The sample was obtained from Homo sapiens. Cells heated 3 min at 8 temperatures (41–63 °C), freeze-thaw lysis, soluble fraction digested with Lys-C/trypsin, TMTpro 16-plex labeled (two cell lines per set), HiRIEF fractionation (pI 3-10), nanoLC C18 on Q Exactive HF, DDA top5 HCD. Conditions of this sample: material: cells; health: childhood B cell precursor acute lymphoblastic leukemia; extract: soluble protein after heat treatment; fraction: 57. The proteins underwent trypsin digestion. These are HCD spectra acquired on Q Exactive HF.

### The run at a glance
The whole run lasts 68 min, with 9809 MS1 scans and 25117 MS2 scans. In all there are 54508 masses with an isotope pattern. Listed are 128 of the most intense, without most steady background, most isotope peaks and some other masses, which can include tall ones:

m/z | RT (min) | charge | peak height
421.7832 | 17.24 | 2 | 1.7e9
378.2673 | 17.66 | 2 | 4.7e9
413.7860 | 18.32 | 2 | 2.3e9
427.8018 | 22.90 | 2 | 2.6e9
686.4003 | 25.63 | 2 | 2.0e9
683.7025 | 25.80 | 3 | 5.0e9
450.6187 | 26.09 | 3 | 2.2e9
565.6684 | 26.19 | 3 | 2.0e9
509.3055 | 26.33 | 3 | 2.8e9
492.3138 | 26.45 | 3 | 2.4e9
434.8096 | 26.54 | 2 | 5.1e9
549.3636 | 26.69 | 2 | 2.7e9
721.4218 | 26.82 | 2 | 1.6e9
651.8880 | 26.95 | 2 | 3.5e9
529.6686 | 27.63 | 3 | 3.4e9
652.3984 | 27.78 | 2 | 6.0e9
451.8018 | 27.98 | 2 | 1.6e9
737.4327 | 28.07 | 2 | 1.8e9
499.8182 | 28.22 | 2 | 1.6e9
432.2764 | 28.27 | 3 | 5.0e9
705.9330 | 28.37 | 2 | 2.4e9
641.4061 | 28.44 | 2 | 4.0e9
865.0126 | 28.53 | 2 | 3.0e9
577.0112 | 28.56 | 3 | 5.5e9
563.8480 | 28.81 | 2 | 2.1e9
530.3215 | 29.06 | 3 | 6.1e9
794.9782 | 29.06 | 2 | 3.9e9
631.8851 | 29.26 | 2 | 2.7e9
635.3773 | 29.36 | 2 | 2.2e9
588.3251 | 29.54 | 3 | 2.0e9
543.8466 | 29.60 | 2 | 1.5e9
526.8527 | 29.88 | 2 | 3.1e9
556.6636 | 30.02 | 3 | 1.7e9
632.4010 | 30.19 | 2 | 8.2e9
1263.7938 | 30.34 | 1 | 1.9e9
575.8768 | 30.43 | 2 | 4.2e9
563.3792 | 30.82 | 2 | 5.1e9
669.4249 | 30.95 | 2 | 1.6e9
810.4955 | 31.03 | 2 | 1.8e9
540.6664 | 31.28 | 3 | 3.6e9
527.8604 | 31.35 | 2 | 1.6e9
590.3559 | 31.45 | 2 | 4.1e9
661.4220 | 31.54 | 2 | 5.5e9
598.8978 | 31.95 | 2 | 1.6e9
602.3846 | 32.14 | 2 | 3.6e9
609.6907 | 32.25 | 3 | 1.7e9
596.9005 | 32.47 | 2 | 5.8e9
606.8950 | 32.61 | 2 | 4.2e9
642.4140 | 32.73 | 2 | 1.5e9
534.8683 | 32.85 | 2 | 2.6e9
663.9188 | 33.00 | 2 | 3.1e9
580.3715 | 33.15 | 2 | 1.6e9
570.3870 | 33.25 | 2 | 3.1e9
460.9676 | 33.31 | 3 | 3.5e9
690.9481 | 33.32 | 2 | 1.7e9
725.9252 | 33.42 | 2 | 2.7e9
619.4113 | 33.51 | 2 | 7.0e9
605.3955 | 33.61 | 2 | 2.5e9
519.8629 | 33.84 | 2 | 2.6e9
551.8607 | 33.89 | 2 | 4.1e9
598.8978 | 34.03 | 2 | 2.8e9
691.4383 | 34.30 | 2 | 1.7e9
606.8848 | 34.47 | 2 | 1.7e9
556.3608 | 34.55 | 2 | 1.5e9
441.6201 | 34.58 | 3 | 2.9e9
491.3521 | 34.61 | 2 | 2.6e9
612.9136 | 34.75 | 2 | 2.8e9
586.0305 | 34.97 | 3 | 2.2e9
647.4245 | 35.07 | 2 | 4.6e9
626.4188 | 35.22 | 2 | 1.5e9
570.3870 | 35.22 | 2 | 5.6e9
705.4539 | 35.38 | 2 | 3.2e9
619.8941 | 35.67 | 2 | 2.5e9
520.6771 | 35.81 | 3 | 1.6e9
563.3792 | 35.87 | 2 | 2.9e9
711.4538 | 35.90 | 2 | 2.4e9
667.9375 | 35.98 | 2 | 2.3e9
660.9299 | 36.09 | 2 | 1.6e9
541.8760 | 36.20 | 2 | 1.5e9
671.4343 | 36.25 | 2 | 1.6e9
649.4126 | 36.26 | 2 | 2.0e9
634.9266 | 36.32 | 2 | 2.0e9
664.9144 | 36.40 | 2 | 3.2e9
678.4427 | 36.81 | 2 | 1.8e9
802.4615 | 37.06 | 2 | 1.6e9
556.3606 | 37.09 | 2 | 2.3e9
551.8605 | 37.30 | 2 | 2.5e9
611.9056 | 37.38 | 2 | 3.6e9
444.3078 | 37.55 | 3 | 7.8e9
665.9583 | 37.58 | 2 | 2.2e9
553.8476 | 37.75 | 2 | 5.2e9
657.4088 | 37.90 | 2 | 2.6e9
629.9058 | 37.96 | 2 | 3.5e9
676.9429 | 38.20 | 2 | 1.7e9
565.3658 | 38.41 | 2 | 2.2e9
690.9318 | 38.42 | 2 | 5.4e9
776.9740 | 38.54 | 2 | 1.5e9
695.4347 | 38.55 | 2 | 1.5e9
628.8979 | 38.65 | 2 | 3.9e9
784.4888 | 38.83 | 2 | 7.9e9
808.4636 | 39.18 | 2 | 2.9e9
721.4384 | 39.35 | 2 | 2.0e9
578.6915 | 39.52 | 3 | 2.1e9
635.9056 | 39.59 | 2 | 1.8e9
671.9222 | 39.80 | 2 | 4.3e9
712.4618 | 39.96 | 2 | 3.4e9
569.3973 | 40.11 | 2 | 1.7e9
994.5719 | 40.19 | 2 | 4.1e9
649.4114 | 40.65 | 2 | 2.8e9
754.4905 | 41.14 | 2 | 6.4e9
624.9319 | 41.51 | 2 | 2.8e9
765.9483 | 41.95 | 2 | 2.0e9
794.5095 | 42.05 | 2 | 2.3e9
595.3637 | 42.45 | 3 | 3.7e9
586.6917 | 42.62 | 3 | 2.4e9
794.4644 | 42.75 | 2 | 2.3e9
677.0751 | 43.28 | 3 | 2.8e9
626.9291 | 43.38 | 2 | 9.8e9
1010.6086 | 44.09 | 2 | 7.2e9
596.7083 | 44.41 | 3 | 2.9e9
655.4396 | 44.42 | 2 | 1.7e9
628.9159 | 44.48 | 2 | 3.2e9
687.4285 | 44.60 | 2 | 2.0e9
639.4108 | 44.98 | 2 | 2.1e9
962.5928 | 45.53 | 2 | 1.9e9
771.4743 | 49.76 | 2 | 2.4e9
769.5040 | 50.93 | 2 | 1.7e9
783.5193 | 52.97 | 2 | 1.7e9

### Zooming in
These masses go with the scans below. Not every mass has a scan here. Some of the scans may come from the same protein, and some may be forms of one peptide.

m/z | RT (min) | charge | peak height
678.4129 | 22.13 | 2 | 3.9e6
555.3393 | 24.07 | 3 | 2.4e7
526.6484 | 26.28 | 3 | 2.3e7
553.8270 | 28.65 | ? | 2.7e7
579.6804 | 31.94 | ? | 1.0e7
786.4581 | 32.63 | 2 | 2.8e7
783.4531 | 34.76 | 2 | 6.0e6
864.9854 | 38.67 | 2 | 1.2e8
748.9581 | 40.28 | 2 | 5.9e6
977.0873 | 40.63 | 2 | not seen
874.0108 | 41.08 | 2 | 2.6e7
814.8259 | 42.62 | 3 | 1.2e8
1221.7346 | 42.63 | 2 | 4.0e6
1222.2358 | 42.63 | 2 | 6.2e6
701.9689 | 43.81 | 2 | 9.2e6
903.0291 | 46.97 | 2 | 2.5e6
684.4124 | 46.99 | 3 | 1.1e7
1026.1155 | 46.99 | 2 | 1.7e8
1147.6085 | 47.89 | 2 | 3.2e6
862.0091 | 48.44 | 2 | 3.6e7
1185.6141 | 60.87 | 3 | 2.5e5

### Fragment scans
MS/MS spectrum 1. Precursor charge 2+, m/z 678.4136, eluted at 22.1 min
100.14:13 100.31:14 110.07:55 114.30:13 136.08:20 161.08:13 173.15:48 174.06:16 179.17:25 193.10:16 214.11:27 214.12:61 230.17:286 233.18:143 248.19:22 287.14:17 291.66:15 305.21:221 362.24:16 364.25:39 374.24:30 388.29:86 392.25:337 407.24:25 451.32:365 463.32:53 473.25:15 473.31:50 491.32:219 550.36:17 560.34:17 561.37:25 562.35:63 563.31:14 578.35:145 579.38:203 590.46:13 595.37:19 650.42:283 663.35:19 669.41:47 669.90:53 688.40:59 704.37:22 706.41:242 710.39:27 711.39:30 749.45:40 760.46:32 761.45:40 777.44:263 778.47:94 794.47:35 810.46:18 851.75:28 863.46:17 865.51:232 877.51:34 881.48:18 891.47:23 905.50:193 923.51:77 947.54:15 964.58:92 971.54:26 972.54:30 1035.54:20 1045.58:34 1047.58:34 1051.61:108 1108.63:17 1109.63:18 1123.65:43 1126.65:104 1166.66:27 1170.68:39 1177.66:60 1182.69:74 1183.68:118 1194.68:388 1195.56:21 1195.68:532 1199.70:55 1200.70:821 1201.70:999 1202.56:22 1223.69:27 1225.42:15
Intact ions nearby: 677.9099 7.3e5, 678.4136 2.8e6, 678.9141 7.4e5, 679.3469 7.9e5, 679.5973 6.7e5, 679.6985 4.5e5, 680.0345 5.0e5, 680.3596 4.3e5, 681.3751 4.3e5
Possible sequences:
1. [TMTpro]-SVSQAQK[TMTpro] (confidence 0.99)
From: Large ribosomal subunit protein uL6 (RPL9, P32969)
Marked peaks: y1+ = 451.32 | y2+ = 579.38 | y3+ = 650.42 | y4+ = 778.47 | y5+ = 865.51 | y6+ = 964.58 | b1+ = 392.25 | b2+ = 491.32 | b3+ = 578.35 | b4+ = 706.41 | b5+ = 777.44 | b6+ = 905.50 | y2-H2O+ = 561.37 | y2-NH3+ = 562.35 | y4-H2O+ = 760.46 | y4-NH3+ = 761.45 | y6-NH3+ = 947.54 | b2-H2O+ = 473.31 | b3-H2O+ = 560.34 | b4-H2O+ = 688.40 | a1+ = 364.25 | a2+ = 463.32 | a3+ = 550.36 | a5+ = 749.45 | a6+ = 877.51 | parent-H2O++ = 669.41 | parent-NH3++ = 669.90 | int(SQA) = 287.14 | tag ion = 305.21

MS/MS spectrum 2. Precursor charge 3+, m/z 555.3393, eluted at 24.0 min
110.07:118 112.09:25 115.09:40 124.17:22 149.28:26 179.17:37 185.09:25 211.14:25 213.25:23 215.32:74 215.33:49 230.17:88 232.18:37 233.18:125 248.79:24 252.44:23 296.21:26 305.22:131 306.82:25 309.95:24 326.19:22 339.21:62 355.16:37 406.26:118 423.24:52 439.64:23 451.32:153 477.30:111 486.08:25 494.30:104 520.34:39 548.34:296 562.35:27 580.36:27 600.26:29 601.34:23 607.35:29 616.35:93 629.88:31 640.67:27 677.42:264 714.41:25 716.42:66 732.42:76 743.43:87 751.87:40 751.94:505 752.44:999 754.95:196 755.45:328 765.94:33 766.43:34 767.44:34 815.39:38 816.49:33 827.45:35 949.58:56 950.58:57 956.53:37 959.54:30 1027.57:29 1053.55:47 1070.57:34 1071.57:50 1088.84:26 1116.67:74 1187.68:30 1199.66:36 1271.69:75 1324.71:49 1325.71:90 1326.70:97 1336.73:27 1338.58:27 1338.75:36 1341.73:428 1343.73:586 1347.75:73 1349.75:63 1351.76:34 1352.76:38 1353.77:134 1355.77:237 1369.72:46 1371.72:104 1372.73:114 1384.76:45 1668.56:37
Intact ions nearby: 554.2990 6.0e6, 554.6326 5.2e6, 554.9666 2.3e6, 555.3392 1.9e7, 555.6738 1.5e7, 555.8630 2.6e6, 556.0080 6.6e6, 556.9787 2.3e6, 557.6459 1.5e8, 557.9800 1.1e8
Possible sequences:
1. [TMTpro]-TAAPSVRPEK[TMTpro] (confidence 0.90)
From: Ribosome biogenesis protein BOP1 (BOP1, Q14137)
Marked peaks: y1+ = 451.32 | y2+ = 580.36 | y3+ = 677.42 | y3++ = 339.21 | y7+ = 1116.67 | y9++ = 629.88 | b1+ = 406.26 | b2+ = 477.30 | b3+ = 548.34 | b5+ = 732.42 | b7++ = 494.30 | b9++ = 607.35 | y2-H2O+ = 562.35 | y4-NH3+ = 816.49 | b5-H2O+ = 714.41 | a3+ = 520.34 | R-NH3 immonium = 112.09 | tag ion = 305.22

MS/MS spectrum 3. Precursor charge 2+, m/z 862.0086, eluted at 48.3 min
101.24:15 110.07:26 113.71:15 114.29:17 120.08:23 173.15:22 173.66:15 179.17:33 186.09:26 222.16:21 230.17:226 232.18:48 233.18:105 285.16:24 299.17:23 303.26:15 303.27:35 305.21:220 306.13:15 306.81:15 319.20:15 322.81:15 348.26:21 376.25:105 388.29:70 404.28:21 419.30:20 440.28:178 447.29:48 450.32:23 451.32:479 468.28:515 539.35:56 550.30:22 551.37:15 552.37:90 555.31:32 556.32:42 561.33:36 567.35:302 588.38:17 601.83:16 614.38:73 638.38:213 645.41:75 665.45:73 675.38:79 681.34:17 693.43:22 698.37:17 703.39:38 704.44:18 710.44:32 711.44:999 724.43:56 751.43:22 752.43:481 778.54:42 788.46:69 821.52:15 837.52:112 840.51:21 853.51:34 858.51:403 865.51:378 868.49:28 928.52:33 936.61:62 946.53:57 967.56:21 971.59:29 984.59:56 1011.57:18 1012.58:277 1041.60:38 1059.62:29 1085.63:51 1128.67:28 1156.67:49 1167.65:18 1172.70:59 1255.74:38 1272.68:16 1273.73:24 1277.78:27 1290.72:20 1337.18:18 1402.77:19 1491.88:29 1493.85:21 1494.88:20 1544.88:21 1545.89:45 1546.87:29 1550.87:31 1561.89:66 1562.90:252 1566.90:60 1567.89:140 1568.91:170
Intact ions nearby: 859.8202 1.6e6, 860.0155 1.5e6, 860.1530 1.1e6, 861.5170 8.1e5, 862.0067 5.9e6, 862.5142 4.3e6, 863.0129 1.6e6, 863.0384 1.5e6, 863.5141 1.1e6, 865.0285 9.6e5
Possible sequences:
1. [TMTpro]-YVANLFPYK[TMTpro] (confidence 0.50)
2. [TMTpro]-YVANIFPYK[TMTpro] (confidence 0.50)
The sequence fits with Ile and with Leu.
From: Inorganic pyrophosphatase (PPA1, Q15181) (or a close relative)
Marked peaks, taking the likeliest candidate: y1+ = 451.32 | y2+ = 614.38 | y3+ = 711.44 | y4+ = 858.51 | y5+ = 971.59 | y6+ = 1085.63 | y7+ = 1156.67 | y8+ = 1255.74 | b1+ = 468.28 | b2+ = 567.35 | b3+ = 638.38 | b4+ = 752.43 | b5+ = 865.51 | b6+ = 1012.58 | y3-H2O+ = 693.43 | a1+ = 440.28 | a2+ = 539.35 | a4+ = 724.43 | a5+ = 837.52 | a6+ = 984.59 | int(AN) = 186.09 | int(VAN) = 285.16 | int(ANL) = 299.17 | F immonium = 120.08 | tag ion = 305.21
Likely interfering peptide: [TMTpro]-AANNIASLLTK[TMTpro] [z=2] - b2+ = 447.29 | y2+ = 552.37 | b3+ = 561.33 | y3+ = 665.45 | b4+ = 675.38 | y4+ = 778.54 | b5+ = 788.46 | y6+ = 936.61 | b7+ = 946.53 | b8+ = 1059.62 | b9+ = 1172.70 | y9+ = 1277.78

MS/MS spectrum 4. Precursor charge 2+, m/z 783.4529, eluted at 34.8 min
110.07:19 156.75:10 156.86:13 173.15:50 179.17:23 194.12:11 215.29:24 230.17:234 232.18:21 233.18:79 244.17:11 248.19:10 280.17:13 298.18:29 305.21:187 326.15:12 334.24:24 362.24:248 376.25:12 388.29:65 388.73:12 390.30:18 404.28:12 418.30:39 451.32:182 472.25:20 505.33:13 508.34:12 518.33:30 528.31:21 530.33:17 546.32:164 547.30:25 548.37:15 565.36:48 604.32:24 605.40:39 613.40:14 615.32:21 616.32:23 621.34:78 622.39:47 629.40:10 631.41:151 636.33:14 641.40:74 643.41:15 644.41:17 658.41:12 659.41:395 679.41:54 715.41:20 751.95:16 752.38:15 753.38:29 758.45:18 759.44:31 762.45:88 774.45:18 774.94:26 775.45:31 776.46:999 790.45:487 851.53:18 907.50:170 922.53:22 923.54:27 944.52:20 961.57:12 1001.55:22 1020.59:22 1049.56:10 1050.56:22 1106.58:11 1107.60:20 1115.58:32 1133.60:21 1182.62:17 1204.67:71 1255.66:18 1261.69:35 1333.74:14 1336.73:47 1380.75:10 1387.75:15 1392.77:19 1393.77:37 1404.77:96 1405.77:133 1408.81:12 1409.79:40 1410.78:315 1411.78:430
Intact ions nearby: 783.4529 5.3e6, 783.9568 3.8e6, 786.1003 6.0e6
Possible sequences:
1. [TMTpro]-GPSLMPGGNK[TMTpro] (confidence 0.99)
From: 6-phosphogluconate dehydrogenase, decarboxylating (PGD, P52209)
Marked peaks: y1+ = 451.32 | y2+ = 565.36 | y3+ = 622.39 | y4+ = 679.41 | y5+ = 776.46 | y5++ = 388.73 | y6+ = 907.50 | y7+ = 1020.59 | y9+ = 1204.67 | b1+ = 362.24 | b3+ = 546.32 | b4+ = 659.41 | b5+ = 790.45 | b7+ = 944.52 | b8+ = 1001.55 | b9+ = 1115.58 | y5-NH3+ = 759.44 | b3-H2O+ = 528.31 | b4-H2O+ = 641.40 | a1+ = 334.24 | a3+ = 518.33 | a4+ = 631.41 | a5+ = 762.45 | parent-H2O++ = 774.45 | parent-NH3++ = 774.94 | int(PSL-H2O) = 280.17 | int(PSL) = 298.18 | int(PGGN) = 326.15 | tag ion = 305.21 | parent-NH3++ 13C = 775.45

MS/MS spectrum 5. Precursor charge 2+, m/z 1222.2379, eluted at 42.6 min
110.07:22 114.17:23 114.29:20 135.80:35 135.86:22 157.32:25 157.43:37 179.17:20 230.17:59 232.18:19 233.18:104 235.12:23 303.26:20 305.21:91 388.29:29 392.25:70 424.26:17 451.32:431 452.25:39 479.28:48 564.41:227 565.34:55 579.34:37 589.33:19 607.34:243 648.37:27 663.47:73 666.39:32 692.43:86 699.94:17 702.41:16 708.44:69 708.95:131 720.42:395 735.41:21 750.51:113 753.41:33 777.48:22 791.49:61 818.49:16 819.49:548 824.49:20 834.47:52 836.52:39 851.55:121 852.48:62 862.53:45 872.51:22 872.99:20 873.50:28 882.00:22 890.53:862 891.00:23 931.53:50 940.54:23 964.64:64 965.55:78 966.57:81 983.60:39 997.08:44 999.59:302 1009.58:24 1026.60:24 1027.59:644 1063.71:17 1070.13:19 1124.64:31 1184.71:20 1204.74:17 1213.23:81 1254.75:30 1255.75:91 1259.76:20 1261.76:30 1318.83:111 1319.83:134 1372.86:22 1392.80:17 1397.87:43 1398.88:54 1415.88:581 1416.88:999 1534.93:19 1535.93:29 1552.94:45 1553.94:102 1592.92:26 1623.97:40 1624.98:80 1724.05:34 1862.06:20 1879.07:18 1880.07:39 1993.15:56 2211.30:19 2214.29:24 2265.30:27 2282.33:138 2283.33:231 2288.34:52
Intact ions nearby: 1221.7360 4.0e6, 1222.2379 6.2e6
Possible sequences:
1. [TMTpro]-SSQLVAHPPGTVITSVIK[TMTpro] isolated at M+1 (confidence 0.99)
From: ETS-related transcription factor Elf-1 (ELF1, P32519)
Marked peaks: y1+ = 451.32 | y2+ = 564.41 | y3+ = 663.47 | y4+ = 750.51 | y5+ = 851.55 | y6+ = 964.64 | y7+ = 1063.71 | y10+ = 1318.83 | y11+ = 1415.88 | y11++ = 708.44 | y12+ = 1552.94 | y13+ = 1623.97 | b1+ = 392.25 | b2+ = 479.28 | b3+ = 607.34 | b4+ = 720.42 | b5+ = 819.49 | b6+ = 890.53 | b7+ = 1027.59 | b8+ = 1124.64 | b16+ = 1879.07 | y11-H2O+ = 1397.87 | y12-H2O+ = 1534.93 | b3-H2O+ = 589.33 | b4-H2O+ = 702.41 | b6-H2O+ = 872.51 | b6-NH3+ = 873.50 | b7-H2O+ = 1009.58 | b16-NH3++ = 931.53 | a3+ = 579.34 | a4+ = 692.43 | a5+ = 791.49 | a6+ = 862.53 | a7+ = 999.59 | parent-NH3++ = 1213.23 | int(HP) = 235.12 | int(PPGTV) = 452.25 | int(PPGTVI) = 565.34 | H immonium = 110.07 | tag ion = 305.21 | y11++ 13C = 708.95 | y10+ 13C = 1319.83 | y11-H2O+ 13C = 1398.88 | y11+ 13C = 1416.88 | y12-H2O+ 13C = 1535.93 | y12+ 13C = 1553.94 | y13+ 13C = 1624.98 | b16+ 13C = 1880.07

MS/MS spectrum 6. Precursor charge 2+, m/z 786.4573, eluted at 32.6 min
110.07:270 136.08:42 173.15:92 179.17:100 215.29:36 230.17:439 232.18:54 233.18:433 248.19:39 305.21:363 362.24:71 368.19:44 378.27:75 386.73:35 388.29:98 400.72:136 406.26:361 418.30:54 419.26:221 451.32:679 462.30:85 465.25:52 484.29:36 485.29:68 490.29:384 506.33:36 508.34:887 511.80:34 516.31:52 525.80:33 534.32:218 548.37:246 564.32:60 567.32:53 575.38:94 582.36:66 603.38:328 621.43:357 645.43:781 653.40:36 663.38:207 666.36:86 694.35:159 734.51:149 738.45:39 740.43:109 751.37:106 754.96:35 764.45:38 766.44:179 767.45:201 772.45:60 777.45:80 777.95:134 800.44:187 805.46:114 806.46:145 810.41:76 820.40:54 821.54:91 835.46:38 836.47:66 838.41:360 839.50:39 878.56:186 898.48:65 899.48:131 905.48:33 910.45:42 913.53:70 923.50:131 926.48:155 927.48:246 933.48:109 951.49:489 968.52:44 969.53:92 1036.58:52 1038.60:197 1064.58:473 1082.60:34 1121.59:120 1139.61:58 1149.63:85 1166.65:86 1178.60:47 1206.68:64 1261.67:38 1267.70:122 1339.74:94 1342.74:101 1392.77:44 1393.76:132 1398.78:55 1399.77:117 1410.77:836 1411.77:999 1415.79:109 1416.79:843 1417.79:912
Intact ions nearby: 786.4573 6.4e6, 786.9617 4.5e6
Possible sequences:
1. [TMTpro]-TQC[Carbamidomethyl]GSLIGK[TMTpro] (confidence 0.99)
From: Poly(rC)-binding protein 1 (PCBP1, Q15365)
Marked peaks: y1+ = 451.32 | y2+ = 508.34 | y3+ = 621.43 | y4+ = 734.51 | y5+ = 821.54 | y6+ = 878.56 | y7+ = 1038.60 | y8+ = 1166.65 | b1+ = 406.26 | b2+ = 534.32 | b3+ = 694.35 | b4+ = 751.37 | b5+ = 838.41 | b6+ = 951.49 | b7+ = 1064.58 | b8+ = 1121.59 | y8-NH3+ = 1149.63 | b2-H2O+ = 516.31 | b5-H2O+ = 820.40 | b6-H2O+ = 933.48 | a1+ = 378.27 | a2+ = 506.33 | a3+ = 666.36 | a5+ = 810.41 | a6+ = 923.50 | a7+ = 1036.58 | parent-H2O++ = 777.45 | parent-NH3++ = 777.95 | tag ion = 305.21

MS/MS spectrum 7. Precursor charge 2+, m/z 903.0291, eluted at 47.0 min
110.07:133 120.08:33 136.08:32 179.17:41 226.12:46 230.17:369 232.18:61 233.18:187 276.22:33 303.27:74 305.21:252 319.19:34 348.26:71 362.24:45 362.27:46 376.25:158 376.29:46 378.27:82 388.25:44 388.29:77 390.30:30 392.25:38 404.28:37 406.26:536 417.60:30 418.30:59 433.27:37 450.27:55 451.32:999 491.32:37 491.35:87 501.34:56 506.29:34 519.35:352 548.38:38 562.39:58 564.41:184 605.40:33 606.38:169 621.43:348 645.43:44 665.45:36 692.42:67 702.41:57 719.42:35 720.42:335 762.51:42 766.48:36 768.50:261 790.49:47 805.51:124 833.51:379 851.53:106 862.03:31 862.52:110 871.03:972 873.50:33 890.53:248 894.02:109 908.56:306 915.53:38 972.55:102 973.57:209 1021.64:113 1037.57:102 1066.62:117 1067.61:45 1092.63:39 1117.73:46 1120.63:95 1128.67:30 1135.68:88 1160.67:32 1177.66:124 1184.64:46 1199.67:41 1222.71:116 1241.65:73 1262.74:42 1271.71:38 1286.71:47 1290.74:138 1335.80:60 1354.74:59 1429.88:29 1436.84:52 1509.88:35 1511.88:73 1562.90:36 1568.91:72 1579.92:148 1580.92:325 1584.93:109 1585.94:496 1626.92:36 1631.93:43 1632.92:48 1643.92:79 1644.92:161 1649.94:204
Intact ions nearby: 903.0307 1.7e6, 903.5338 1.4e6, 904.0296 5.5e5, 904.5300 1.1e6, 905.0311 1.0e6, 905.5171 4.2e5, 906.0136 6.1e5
Possible sequences:
1. [TMTpro]-TISNLGM[Oxidation]FGIK[TMTpro] (confidence 0.99)
From: Dihydrolipoyllysine-residue acetyltransferase component of pyruvate dehydrogenase complex, mitochondrial (DLAT, P10515)
Marked peaks: y1+ = 451.32 | y2+ = 564.41 | y3+ = 621.43 | y4+ = 768.50 | y5+ = 915.53 | y6+ = 972.55 | y8+ = 1199.67 | y9+ = 1286.71 | b1+ = 406.26 | b2+ = 519.35 | b3+ = 606.38 | b4+ = 720.42 | b5+ = 833.51 | b6+ = 890.53 | b7+ = 1037.57 | b8+ = 1184.64 | b9+ = 1241.65 | b10+ = 1354.74 | y5-CH4SO+ = 851.53 | y6-CH4SO+ = 908.56 | y7-CH4SO+ = 1021.64 | y8-CH4SO+ = 1135.68 | y9-CH4SO+ = 1222.71 | y10-CH4SO+ = 1335.80 | b2-H2O+ = 501.34 | b4-H2O+ = 702.41 | b6-NH3+ = 873.50 | b7-CH4SO+ = 973.57 | b8-CH4SO+ = 1120.63 | b9-CH4SO+ = 1177.66 | b10-CH4SO+ = 1290.74 | a1+ = 378.27 | a2+ = 491.35 | a4+ = 692.42 | a5+ = 805.51 | parent-CH4SO++ = 871.03 | parent-H2O++ = 894.02 | F immonium = 120.08 | tag ion = 305.21

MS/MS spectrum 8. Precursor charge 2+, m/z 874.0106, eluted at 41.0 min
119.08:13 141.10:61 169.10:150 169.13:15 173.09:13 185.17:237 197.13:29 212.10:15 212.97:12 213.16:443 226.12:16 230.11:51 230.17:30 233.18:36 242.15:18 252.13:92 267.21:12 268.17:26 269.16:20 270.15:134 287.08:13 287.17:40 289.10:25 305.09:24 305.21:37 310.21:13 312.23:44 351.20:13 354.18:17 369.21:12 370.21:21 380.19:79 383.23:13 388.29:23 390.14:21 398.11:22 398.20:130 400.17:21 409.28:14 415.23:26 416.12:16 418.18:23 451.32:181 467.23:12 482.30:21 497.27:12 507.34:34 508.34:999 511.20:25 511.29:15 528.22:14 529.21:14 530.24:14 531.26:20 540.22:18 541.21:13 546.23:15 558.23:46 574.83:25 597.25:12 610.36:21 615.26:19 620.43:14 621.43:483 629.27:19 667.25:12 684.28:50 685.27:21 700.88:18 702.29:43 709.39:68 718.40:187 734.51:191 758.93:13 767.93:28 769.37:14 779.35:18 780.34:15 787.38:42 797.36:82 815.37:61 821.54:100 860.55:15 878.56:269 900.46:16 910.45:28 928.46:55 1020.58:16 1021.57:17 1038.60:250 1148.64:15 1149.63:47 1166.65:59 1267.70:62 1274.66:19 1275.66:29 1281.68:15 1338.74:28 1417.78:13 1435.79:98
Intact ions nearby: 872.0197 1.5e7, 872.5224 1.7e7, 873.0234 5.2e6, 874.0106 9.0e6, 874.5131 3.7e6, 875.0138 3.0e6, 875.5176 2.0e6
Compared with scan 6, the neutral mass is about 175.11 Da heavier. The peaks in common include scan 6's y1+, y2+, y3+, y4+, y5+, y6+, y7+ and y8+.
Possible sequences:
1. LVVPATQC[Carbamidomethyl]GSLIGK[TMTpro] (confidence 0.99)
From: Poly(rC)-binding protein 1 (PCBP1, Q15365)
Marked peaks: y1+ = 451.32 | y2+ = 508.34 | y3+ = 621.43 | y4+ = 734.51 | y5+ = 821.54 | y6+ = 878.56 | y7+ = 1038.60 | y8+ = 1166.65 | y9+ = 1267.70 | y10+ = 1338.74 | y11+ = 1435.79 | y11++ = 718.40 | y12++ = 767.93 | b2+ = 213.16 | b3+ = 312.23 | b4+ = 409.28 | y6-H2O+ = 860.55 | y7-H2O+ = 1020.58 | y7-NH3+ = 1021.57 | y7-NH3++ = 511.29 | y8-H2O+ = 1148.64 | y8-NH3+ = 1149.63 | y8-H2O++ = 574.83 | y11-H2O+ = 1417.78 | y11-H2O++ = 709.39 | y12-H2O++ = 758.93 | a2+ = 185.17 | int(PA-CO) = 141.10 | int(PA) = 169.10 | int(VP-CO) = 169.13 | int(AT) = 173.09 | int(VP) = 197.13 | int(TQ-H2O) = 212.10 | int(TQ) = 230.11 | int(PAT-H2O) = 252.13 | int(VPA) = 268.17 | int(PAT) = 270.15 | int(C[Carbamidomethyl]GS-H2O) = 287.08 | int(QC[Carbamidomethyl]) = 289.10 | int(C[Carbamidomethyl]GS) = 305.09 | int(VPAT) = 369.21 | int(TQC[Carbamidomethyl]) = 390.14 | int(PATQ) = 398.20 | int(C[Carbamidomethyl]GSL) = 418.18 | int(PATQC[Carbamidomethyl]) = 558.23 | int(PATQC[Carbamidomethyl]G) = 615.26 | tag ion = 305.21

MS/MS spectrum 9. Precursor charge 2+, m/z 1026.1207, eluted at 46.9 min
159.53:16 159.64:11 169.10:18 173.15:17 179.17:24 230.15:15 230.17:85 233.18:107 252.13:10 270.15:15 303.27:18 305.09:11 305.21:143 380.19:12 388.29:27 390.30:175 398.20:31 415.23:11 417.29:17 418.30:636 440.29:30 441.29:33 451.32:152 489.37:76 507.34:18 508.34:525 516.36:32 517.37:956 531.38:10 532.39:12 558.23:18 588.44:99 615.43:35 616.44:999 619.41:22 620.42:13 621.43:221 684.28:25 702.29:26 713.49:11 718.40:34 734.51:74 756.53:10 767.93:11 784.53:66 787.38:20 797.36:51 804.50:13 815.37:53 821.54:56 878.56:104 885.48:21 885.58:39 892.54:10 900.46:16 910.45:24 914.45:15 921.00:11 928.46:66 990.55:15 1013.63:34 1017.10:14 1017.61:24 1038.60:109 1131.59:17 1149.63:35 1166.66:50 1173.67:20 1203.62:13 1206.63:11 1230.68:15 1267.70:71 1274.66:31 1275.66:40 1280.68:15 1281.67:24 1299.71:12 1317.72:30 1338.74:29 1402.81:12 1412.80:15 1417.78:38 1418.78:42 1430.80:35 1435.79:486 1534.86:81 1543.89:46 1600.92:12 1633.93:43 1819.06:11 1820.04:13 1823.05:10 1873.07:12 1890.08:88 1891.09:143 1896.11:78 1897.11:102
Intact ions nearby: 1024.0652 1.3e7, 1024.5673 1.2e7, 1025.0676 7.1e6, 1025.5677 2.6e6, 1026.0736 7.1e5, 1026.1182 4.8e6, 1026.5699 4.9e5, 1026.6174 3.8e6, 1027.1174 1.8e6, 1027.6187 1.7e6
Relative to scan 8, the neutral mass is about 304.22 Da heavier. Recurring here: scan 8's y6+, y7+, y8+, y9+, y10+, y11+, y11++ and y12++. Shifted by that mass: that scan's b2+ to 517.37, b3+ to 616.44, b4+ to 713.49.
Possible sequences:
1. [TMTpro]-LVVPATQC[Carbamidomethyl]GSLIGK[TMTpro] (confidence 0.90)
From: Poly(rC)-binding protein 1 (PCBP1, Q15365)
Marked peaks: y1+ = 451.32 | y2+ = 508.34 | y3+ = 621.43 | y4+ = 734.51 | y5+ = 821.54 | y6+ = 878.56 | y7+ = 1038.60 | y8+ = 1166.66 | y9+ = 1267.70 | y10+ = 1338.74 | y11+ = 1435.79 | y11++ = 718.40 | y12+ = 1534.86 | y12++ = 767.93 | y13+ = 1633.93 | b1+ = 418.30 | b2+ = 517.37 | b3+ = 616.44 | b4+ = 713.49 | b5+ = 784.53 | b6+ = 885.58 | b7+ = 1013.63 | b8+ = 1173.67 | b9+ = 1230.68 | b10+ = 1317.72 | b11+ = 1430.80 | b12+ = 1543.89 | b13+ = 1600.92 | y8-NH3+ = 1149.63 | y11-H2O+ = 1417.78 | b10-H2O+ = 1299.71 | b11-H2O+ = 1412.80 | a1+ = 390.30 | a2+ = 489.37 | a3+ = 588.44 | a5+ = 756.53 | a11+ = 1402.81 | parent-H2O++ = 1017.10 | int(PA) = 169.10 | int(PAT-H2O) = 252.13 | int(PAT) = 270.15 | int(C[Carbamidomethyl]GS) = 305.09 | int(PATQ) = 398.20 | int(PATQC[Carbamidomethyl]) = 558.23 | tag ion = 305.21 | parent-H2O++ 13C = 1017.61 | y11-H2O+ 13C = 1418.78

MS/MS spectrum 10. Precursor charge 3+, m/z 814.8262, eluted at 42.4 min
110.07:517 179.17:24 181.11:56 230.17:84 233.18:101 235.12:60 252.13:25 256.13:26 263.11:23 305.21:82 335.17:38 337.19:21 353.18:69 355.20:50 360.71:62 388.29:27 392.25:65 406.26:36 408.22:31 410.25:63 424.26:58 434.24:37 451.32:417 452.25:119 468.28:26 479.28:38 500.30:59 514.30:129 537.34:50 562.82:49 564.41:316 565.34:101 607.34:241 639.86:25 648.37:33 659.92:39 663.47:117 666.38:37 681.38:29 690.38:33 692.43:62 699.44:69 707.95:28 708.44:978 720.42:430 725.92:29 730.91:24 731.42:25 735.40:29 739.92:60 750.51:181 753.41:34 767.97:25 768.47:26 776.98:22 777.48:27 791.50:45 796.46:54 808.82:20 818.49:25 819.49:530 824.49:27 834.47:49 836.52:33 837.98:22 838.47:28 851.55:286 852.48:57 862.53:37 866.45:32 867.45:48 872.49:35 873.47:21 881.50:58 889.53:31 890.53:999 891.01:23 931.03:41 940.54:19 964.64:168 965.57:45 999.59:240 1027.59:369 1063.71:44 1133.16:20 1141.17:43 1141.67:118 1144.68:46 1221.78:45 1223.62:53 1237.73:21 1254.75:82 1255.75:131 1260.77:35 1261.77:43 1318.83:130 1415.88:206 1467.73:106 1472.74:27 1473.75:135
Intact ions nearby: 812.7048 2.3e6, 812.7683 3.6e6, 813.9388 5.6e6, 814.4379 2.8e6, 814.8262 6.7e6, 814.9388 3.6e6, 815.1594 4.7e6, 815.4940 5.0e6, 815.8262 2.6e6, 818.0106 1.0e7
Possible sequences:
1. [TMTpro]-SSQLVAHPPGTVITSVIK[TMTpro] (confidence 0.99)
From: ETS-related transcription factor Elf-1 (ELF1, P32519)
Marked peaks: y1+ = 451.32 | y2+ = 564.41 | y3+ = 663.47 | y4+ = 750.51 | y5+ = 851.55 | y6+ = 964.64 | y7+ = 1063.71 | y9+ = 1221.78 | y10+ = 1318.83 | y10++ = 659.92 | y11+ = 1415.88 | y11++ = 708.44 | y12++ = 776.98 | b1+ = 392.25 | b2+ = 479.28 | b3+ = 607.34 | b4+ = 720.42 | b5+ = 819.49 | b6+ = 890.53 | b7+ = 1027.59 | b7++ = 514.30 | b8++ = 562.82 | b10++ = 639.86 | b11++ = 690.38 | b12++ = 739.92 | b13++ = 796.46 | y11-H2O++ = 699.44 | y12-H2O++ = 767.97 | b11-H2O++ = 681.38 | b12-H2O++ = 730.91 | b14-H2O++ = 837.98 | b14-NH3++ = 838.47 | b15-H2O++ = 881.50 | b16-H2O++ = 931.03 | a4+ = 692.43 | a5+ = 791.50 | a6+ = 862.53 | a7+ = 999.59 | parent-H2O+++ = 808.82 | int(HP) = 235.12 | int(PPG) = 252.13 | int(PGT) = 256.13 | int(PPGT) = 353.18 | int(PGTV) = 355.20 | int(PPGTV) = 452.25 | int(PGTVI) = 468.28 | int(PPGTVI) = 565.34 | H immonium = 110.07 | tag ion = 305.21 | b12-H2O++ 13C = 731.42 | y12-H2O++ 13C = 768.47 | y12++ 13C = 777.48

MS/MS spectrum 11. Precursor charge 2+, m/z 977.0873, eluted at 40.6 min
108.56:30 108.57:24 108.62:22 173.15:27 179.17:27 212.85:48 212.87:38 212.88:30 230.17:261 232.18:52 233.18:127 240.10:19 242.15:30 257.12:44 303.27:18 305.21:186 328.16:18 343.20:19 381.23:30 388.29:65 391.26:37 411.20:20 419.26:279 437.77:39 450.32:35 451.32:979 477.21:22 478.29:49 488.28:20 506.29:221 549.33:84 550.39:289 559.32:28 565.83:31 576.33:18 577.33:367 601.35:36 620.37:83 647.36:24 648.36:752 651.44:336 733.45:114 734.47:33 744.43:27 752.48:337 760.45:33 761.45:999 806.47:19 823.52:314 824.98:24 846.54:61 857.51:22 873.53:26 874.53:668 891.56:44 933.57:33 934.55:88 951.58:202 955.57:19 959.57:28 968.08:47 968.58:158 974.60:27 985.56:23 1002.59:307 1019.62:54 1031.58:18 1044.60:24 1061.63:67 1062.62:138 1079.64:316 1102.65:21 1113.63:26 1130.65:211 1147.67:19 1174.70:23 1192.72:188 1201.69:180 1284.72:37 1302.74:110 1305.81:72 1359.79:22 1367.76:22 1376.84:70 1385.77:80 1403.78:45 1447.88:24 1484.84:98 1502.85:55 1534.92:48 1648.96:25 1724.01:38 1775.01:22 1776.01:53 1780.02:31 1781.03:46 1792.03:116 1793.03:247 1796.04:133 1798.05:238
Possible sequences:
1. [TMTpro]-NSAALIQQATTVK[TMTpro] (confidence 0.99)
From: Large ribosomal subunit protein uL6 (RPL9, P32969)
Marked peaks: y1+ = 451.32 | y2+ = 550.39 | y3+ = 651.44 | y4+ = 752.48 | y5+ = 823.52 | y6+ = 951.58 | y7+ = 1079.64 | y8+ = 1192.72 | y9+ = 1305.81 | y10+ = 1376.84 | y11+ = 1447.88 | y12+ = 1534.92 | b1+ = 419.26 | b2+ = 506.29 | b3+ = 577.33 | b4+ = 648.36 | b5+ = 761.45 | b6+ = 874.53 | b7+ = 1002.59 | b8+ = 1130.65 | b9+ = 1201.69 | b10+ = 1302.74 | b11+ = 1403.78 | b12+ = 1502.85 | y4-H2O+ = 734.47 | y6-H2O+ = 933.57 | y6-NH3+ = 934.55 | y7-H2O+ = 1061.63 | y7-NH3+ = 1062.62 | y8-H2O+ = 1174.70 | b2-H2O+ = 488.28 | b3-H2O+ = 559.32 | b5-NH3+ = 744.43 | b6-NH3+ = 857.51 | b7-NH3+ = 985.56 | b8-NH3+ = 1113.63 | b10-H2O+ = 1284.72 | b11-H2O+ = 1385.77 | b12-H2O+ = 1484.84 | a1+ = 391.26 | a2+ = 478.29 | a3+ = 549.33 | a4+ = 620.37 | a5+ = 733.45 | a6+ = 846.54 | a7+ = 974.60 | parent-H2O++ = 968.08 | parent-NH3++ = 968.58 | int(IQ) = 242.15 | int(QQ) = 257.12 | int(QQA) = 328.16 | int(SAAL) = 343.20 | tag ion = 305.21

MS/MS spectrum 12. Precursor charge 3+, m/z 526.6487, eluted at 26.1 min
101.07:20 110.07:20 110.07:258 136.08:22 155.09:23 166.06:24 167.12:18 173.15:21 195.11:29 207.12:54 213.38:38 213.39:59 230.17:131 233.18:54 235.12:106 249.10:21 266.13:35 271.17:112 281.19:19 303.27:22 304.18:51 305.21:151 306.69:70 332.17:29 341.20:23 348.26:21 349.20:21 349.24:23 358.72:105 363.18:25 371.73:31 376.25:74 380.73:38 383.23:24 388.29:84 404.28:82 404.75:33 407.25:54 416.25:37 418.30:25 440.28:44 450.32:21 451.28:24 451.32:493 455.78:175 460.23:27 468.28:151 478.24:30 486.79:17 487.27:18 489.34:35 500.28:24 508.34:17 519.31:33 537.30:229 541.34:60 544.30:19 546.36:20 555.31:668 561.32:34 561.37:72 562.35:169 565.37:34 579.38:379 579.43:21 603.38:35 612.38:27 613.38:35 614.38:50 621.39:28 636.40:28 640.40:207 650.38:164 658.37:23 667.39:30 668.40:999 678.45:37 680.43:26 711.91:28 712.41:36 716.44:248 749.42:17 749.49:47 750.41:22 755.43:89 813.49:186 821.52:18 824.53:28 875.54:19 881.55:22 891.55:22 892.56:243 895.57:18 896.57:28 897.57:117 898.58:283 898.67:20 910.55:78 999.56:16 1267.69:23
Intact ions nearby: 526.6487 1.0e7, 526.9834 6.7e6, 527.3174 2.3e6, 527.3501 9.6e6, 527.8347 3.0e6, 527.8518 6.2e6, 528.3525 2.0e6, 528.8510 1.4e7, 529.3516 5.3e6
Possible sequences:
1. [TMTpro]-YSLPPHQK[TMTpro] (confidence 0.99)
From: Dihydrolipoyllysine-residue acetyltransferase component of pyruvate dehydrogenase complex, mitochondrial (DLAT, P10515)
Marked peaks: y1+ = 451.32 | y2+ = 579.38 | y3+ = 716.44 | y3++ = 358.72 | y4+ = 813.49 | y4++ = 407.25 | y5+ = 910.55 | y5++ = 455.78 | b1+ = 468.28 | b2+ = 555.31 | b3+ = 668.40 | b6+ = 999.56 | b6++ = 500.28 | y2-H2O+ = 561.37 | y2-NH3+ = 562.35 | b2-H2O+ = 537.30 | b3-H2O+ = 650.38 | a1+ = 440.28 | a3+ = 640.40 | int(PP-CO) = 167.12 | int(PP) = 195.11 | int(PH-CO) = 207.12 | int(PH) = 235.12 | int(HQ) = 266.13 | int(PPH) = 332.17 | int(PHQ) = 363.18 | int(PPHQ) = 460.23 | Q immonium = 101.07 | H immonium = 110.07 | Y immonium = 136.08 | tag ion = 305.21

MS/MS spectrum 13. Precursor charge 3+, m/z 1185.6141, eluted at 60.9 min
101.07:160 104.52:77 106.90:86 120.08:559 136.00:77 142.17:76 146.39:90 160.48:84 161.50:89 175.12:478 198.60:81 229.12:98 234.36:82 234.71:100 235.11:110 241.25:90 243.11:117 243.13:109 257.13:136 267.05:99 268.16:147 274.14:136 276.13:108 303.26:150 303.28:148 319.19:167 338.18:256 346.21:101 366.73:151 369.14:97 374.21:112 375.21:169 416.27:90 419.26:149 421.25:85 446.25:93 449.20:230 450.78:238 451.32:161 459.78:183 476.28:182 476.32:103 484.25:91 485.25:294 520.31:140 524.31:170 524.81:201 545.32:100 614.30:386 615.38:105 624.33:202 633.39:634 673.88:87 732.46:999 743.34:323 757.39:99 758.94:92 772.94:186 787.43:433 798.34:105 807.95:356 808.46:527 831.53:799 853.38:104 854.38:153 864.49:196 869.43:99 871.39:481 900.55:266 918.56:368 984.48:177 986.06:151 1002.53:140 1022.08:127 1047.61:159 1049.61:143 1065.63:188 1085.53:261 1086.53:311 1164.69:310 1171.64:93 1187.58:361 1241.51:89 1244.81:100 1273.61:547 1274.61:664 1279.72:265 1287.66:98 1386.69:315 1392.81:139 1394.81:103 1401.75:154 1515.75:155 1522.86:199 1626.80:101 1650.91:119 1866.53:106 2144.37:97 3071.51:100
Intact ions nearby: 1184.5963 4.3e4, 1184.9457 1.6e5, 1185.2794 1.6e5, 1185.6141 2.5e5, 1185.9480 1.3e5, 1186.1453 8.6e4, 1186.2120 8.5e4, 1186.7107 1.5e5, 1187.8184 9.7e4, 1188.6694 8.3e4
Possible sequences:
1. [TMTpro]-NTLVVSFVDLEQFNQQLSTTIQEEFYR isolated at M+2 (confidence 0.75)
2. [TMTpro]-NTLVVSFVDLEQFNQQ[Deamidated]LSTTIQEEFYR isolated at M+1 (confidence 0.10)
3. [TMTpro]-NTLVVSFVDLEQ[Deamidated]FNQQLSTTIQEEFYR isolated at M+1 (confidence 0.05)
A deamidated peptide is hard to tell from a heavier isotope of the unmodified one.
From: DNA replication licensing factor MCM6 (MCM6, Q14566)
Marked peaks, taking the likeliest candidate: y1+ = 175.12 | y2+ = 338.18 | y3+ = 485.25 | y4+ = 614.30 | y5+ = 743.34 | y6+ = 871.39 | y7+ = 984.48 | y8+ = 1085.53 | y10+ = 1273.61 | y11+ = 1386.69 | b1+ = 419.26 | b2+ = 520.31 | b3+ = 633.39 | b4+ = 732.46 | b5+ = 831.53 | b6+ = 918.56 | b7+ = 1065.63 | b8+ = 1164.69 | b9+ = 1279.72 | b10+ = 1392.81 | y6-H2O+ = 853.38 | y6-NH3+ = 854.38 | b3-H2O+ = 615.38 | b6-H2O+ = 900.55 | b7-H2O+ = 1047.61 | int(DL) = 229.12 | int(SF) = 235.11 | int(NQ) = 243.11 | int(LE) = 243.13 | int(QQ) = 257.13 | int(QF) = 276.13 | int(SFVD) = 449.20 | int(NQQL) = 484.25 | Q immonium = 101.07 | F immonium = 120.08 | y8+ 13C = 1086.53 | y10+ 13C = 1274.61

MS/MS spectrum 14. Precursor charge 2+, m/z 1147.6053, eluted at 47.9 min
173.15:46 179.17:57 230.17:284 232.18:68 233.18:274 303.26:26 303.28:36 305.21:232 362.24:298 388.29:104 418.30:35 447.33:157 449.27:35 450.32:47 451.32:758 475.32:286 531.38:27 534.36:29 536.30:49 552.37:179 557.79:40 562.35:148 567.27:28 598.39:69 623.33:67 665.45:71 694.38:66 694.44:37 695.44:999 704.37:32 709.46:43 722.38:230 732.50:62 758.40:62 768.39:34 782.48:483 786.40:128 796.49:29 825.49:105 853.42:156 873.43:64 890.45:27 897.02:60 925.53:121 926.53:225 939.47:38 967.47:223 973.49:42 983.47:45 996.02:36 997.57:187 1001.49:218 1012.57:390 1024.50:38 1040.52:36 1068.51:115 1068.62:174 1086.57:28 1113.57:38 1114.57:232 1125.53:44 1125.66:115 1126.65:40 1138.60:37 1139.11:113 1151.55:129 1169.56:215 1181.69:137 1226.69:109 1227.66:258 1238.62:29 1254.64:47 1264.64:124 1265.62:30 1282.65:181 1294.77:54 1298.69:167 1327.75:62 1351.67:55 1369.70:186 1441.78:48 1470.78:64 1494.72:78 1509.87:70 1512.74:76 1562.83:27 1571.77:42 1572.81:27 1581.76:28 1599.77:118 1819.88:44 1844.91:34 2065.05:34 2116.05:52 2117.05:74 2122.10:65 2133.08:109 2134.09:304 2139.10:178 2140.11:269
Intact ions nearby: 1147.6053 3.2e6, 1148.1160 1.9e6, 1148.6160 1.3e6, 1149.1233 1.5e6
Possible sequences:
1. [TMTpro]-GISC[Carbamidomethyl]MNTTLSE[Methyl]SPFK[TMTpro] (confidence 0.90)
From: Inorganic pyrophosphatase (PPA1, Q15181)
Marked peaks: y1+ = 451.32 | y2+ = 598.39 | y3+ = 695.44 | y4+ = 782.48 | y5+ = 925.53 | y6+ = 1012.57 | y8+ = 1226.69 | y9+ = 1327.75 | y10+ = 1441.78 | y13+ = 1819.88 | b1+ = 362.24 | b2+ = 475.32 | b3+ = 562.35 | b4+ = 722.38 | b5+ = 853.42 | b6+ = 967.47 | b7+ = 1068.51 | b8+ = 1169.56 | b9+ = 1282.65 | b11+ = 1512.74 | b12+ = 1599.77 | b4-H2O+ = 704.37 | b8-H2O+ = 1151.55 | b9-H2O+ = 1264.64 | b9-NH3+ = 1265.62 | b10-H2O+ = 1351.67 | b11-H2O+ = 1494.72 | b12-H2O+ = 1581.76 | a2+ = 447.33 | a3+ = 534.36 | a4+ = 694.38 | a7+ = 1040.52 | a12+ = 1571.77 | parent-H2O++ = 1138.60 | tag ion = 305.21

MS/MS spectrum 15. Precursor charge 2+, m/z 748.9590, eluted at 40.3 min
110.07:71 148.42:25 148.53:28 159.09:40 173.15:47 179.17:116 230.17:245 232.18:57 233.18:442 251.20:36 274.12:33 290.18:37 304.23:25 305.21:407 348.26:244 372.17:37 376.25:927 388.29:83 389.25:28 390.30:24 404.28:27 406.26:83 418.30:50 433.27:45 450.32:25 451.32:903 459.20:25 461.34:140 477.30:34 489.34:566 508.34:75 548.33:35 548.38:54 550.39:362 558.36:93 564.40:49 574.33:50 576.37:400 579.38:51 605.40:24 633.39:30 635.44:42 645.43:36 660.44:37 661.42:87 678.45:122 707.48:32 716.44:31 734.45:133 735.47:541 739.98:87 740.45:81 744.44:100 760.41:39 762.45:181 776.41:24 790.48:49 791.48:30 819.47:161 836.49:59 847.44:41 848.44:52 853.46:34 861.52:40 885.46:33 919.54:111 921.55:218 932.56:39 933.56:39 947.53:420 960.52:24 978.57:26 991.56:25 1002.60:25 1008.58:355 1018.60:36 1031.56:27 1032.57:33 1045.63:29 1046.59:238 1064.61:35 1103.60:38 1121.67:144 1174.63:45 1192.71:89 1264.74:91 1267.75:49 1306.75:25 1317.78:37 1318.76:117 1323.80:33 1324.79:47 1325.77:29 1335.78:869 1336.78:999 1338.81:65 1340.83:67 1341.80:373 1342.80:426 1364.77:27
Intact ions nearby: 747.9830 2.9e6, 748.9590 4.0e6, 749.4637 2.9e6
Possible sequences:
1. [TMTpro]-AISWGQVK[TMTpro] (confidence 0.99)
From: Protein ELYS (AHCTF1, Q8WYP5)
Marked peaks: y1+ = 451.32 | y2+ = 550.39 | y3+ = 678.45 | y4+ = 735.47 | y5+ = 921.55 | y6+ = 1008.58 | y7+ = 1121.67 | b1+ = 376.25 | b2+ = 489.34 | b3+ = 576.37 | b4+ = 762.45 | b5+ = 819.47 | b6+ = 947.53 | b7+ = 1046.59 | y3-H2O+ = 660.44 | y3-NH3+ = 661.42 | y6-NH3+ = 991.56 | b3-H2O+ = 558.36 | b4-H2O+ = 744.44 | a1+ = 348.26 | a2+ = 461.34 | a3+ = 548.38 | a4+ = 734.45 | a5+ = 791.48 | a6+ = 919.54 | a7+ = 1018.60 | parent-NH3++ = 740.45 | int(SW) = 274.12 | int(WGQ) = 372.17 | int(SWGQ) = 459.20 | W immonium = 159.09 | tag ion = 305.21

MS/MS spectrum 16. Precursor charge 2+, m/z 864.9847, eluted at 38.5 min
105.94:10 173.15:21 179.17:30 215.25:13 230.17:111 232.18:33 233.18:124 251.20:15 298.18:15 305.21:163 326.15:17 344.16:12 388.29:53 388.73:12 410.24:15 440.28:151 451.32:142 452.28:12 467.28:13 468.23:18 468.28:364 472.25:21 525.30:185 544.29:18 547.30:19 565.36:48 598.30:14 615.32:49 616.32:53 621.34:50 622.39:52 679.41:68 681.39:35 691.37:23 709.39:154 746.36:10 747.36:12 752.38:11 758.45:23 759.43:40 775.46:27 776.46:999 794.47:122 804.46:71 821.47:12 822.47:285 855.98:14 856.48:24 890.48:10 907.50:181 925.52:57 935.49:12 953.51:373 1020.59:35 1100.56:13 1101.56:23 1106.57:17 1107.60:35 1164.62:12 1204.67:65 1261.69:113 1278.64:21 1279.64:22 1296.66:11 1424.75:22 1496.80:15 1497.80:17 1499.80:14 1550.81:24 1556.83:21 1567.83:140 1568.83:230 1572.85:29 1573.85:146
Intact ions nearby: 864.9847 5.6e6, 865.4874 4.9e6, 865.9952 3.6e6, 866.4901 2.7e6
Against scan 4, this peptide measures about 163.06 Da heavier. The peaks in common include that scan's y2+, y3+, y4+, y5+, y5++, y6+, y7+ and y9+. Shifted by that mass: that scan's b1+ to 525.30 (b2+ here), b3+ to 709.39 (b4+ here), b4+ to 822.47 (b5+ here), b5+ to 953.51 (b6+ here), b8+ to 1164.62 (b9+ here).
Possible sequences:
1. [TMTpro]-YGPSLMPGGNK[TMTpro] (confidence 0.99)
From: 6-phosphogluconate dehydrogenase, decarboxylating (PGD, P52209)
Marked peaks: y1+ = 451.32 | y2+ = 565.36 | y3+ = 622.39 | y4+ = 679.41 | y5+ = 776.46 | y5++ = 388.73 | y6+ = 907.50 | y7+ = 1020.59 | y9+ = 1204.67 | y10+ = 1261.69 | b1+ = 468.28 | b2+ = 525.30 | b4+ = 709.39 | b5+ = 822.47 | b6+ = 953.51 | b9+ = 1164.62 | b10+ = 1278.64 | y5-NH3+ = 759.43 | y6-NH3+ = 890.48 | b4-H2O+ = 691.37 | b5-H2O+ = 804.46 | b6-H2O+ = 935.49 | a1+ = 440.28 | a4+ = 681.39 | a5+ = 794.47 | a6+ = 925.52 | parent-H2O++ = 855.98 | parent-NH3++ = 856.48 | int(PSL) = 298.18 | int(PGGN) = 326.15 | tag ion = 305.21 | b10+ 13C = 1279.64

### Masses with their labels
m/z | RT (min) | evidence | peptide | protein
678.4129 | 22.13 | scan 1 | [TMTpro]-SVSQAQK[TMTpro] | RPL9
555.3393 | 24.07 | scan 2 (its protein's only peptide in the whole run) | [TMTpro]-TAAPSVRPEK[TMTpro] | BOP1 (rests on one peptide)
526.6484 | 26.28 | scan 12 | [TMTpro]-YSLPPHQK[TMTpro] | DLAT
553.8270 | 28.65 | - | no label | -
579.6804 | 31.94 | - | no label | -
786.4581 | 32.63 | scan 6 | [TMTpro]-TQC[Carbamidomethyl]GSLIGK[TMTpro] | PCBP1
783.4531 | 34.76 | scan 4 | [TMTpro]-GPSLMPGGNK[TMTpro] | PGD
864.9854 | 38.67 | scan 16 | [TMTpro]-YGPSLMPGGNK[TMTpro] | PGD
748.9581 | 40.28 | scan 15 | [TMTpro]-AISWGQVK[TMTpro] | AHCTF1
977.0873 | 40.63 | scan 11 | [TMTpro]-NSAALIQQATTVK[TMTpro] | RPL9
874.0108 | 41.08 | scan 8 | LVVPATQC[Carbamidomethyl]GSLIGK[TMTpro] | PCBP1
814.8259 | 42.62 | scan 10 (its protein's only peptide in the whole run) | [TMTpro]-SSQLVAHPPGTVITSVIK[TMTpro] | ELF1 (rests on one peptide)
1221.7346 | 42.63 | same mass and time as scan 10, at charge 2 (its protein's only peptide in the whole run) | [TMTpro]-SSQLVAHPPGTVITSVIK[TMTpro] | ELF1 (rests on one peptide)
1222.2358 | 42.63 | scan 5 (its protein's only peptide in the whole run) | [TMTpro]-SSQLVAHPPGTVITSVIK[TMTpro] isolated at M+1 | ELF1 (rests on one peptide)
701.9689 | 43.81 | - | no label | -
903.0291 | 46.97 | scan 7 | [TMTpro]-TISNLGM[Oxidation]FGIK[TMTpro] | DLAT
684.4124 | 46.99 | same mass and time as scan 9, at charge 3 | [TMTpro]-LVVPATQC[Carbamidomethyl]GSLIGK[TMTpro] | PCBP1
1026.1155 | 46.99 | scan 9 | [TMTpro]-LVVPATQC[Carbamidomethyl]GSLIGK[TMTpro] | PCBP1
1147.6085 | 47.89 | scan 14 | [TMTpro]-GISC[Carbamidomethyl]MNTTLSE[Methyl]SPFK[TMTpro] | PPA1
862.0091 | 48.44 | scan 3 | [TMTpro]-YVANLFPYK[TMTpro] (I or L uncertain) | PPA1 (or a close relative)
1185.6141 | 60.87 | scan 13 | [TMTpro]-NTLVVSFVDLEQFNQQLSTTIQEEFYR isolated at M+2 (uncertain) | MCM6

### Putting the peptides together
- Scans 1 and 11: 2 peptides of Large ribosomal subunit protein uL6 (RPL9, P32969). These scans cover residues 135-141 and 156-168 of its 192 residues.
- Scans 3 and 14: 2 peptides of Inorganic pyrophosphatase (PPA1, Q15181). These scans cover residues 80-88 and 239-253 of its 289 residues. 1 of the peptides could also come from a close relative.
- Scans 4 and 16: 2 peptides of 6-phosphogluconate dehydrogenase, decarboxylating (PGD, P52209). These scans cover residues 137-147 of its 483 residues.
- Scans 6, 8 and 9: 2 peptides of Poly(rC)-binding protein 1 (PCBP1, Q15365). These scans cover residues 102-115 of its 356 residues.
- Scans 7 and 12: 2 peptides of Dihydrolipoyllysine-residue acetyltransferase component of pyruvate dehydrogenase complex, mitochondrial (DLAT, P10515). These scans cover residues 86-93 and 564-574 of its 647 residues.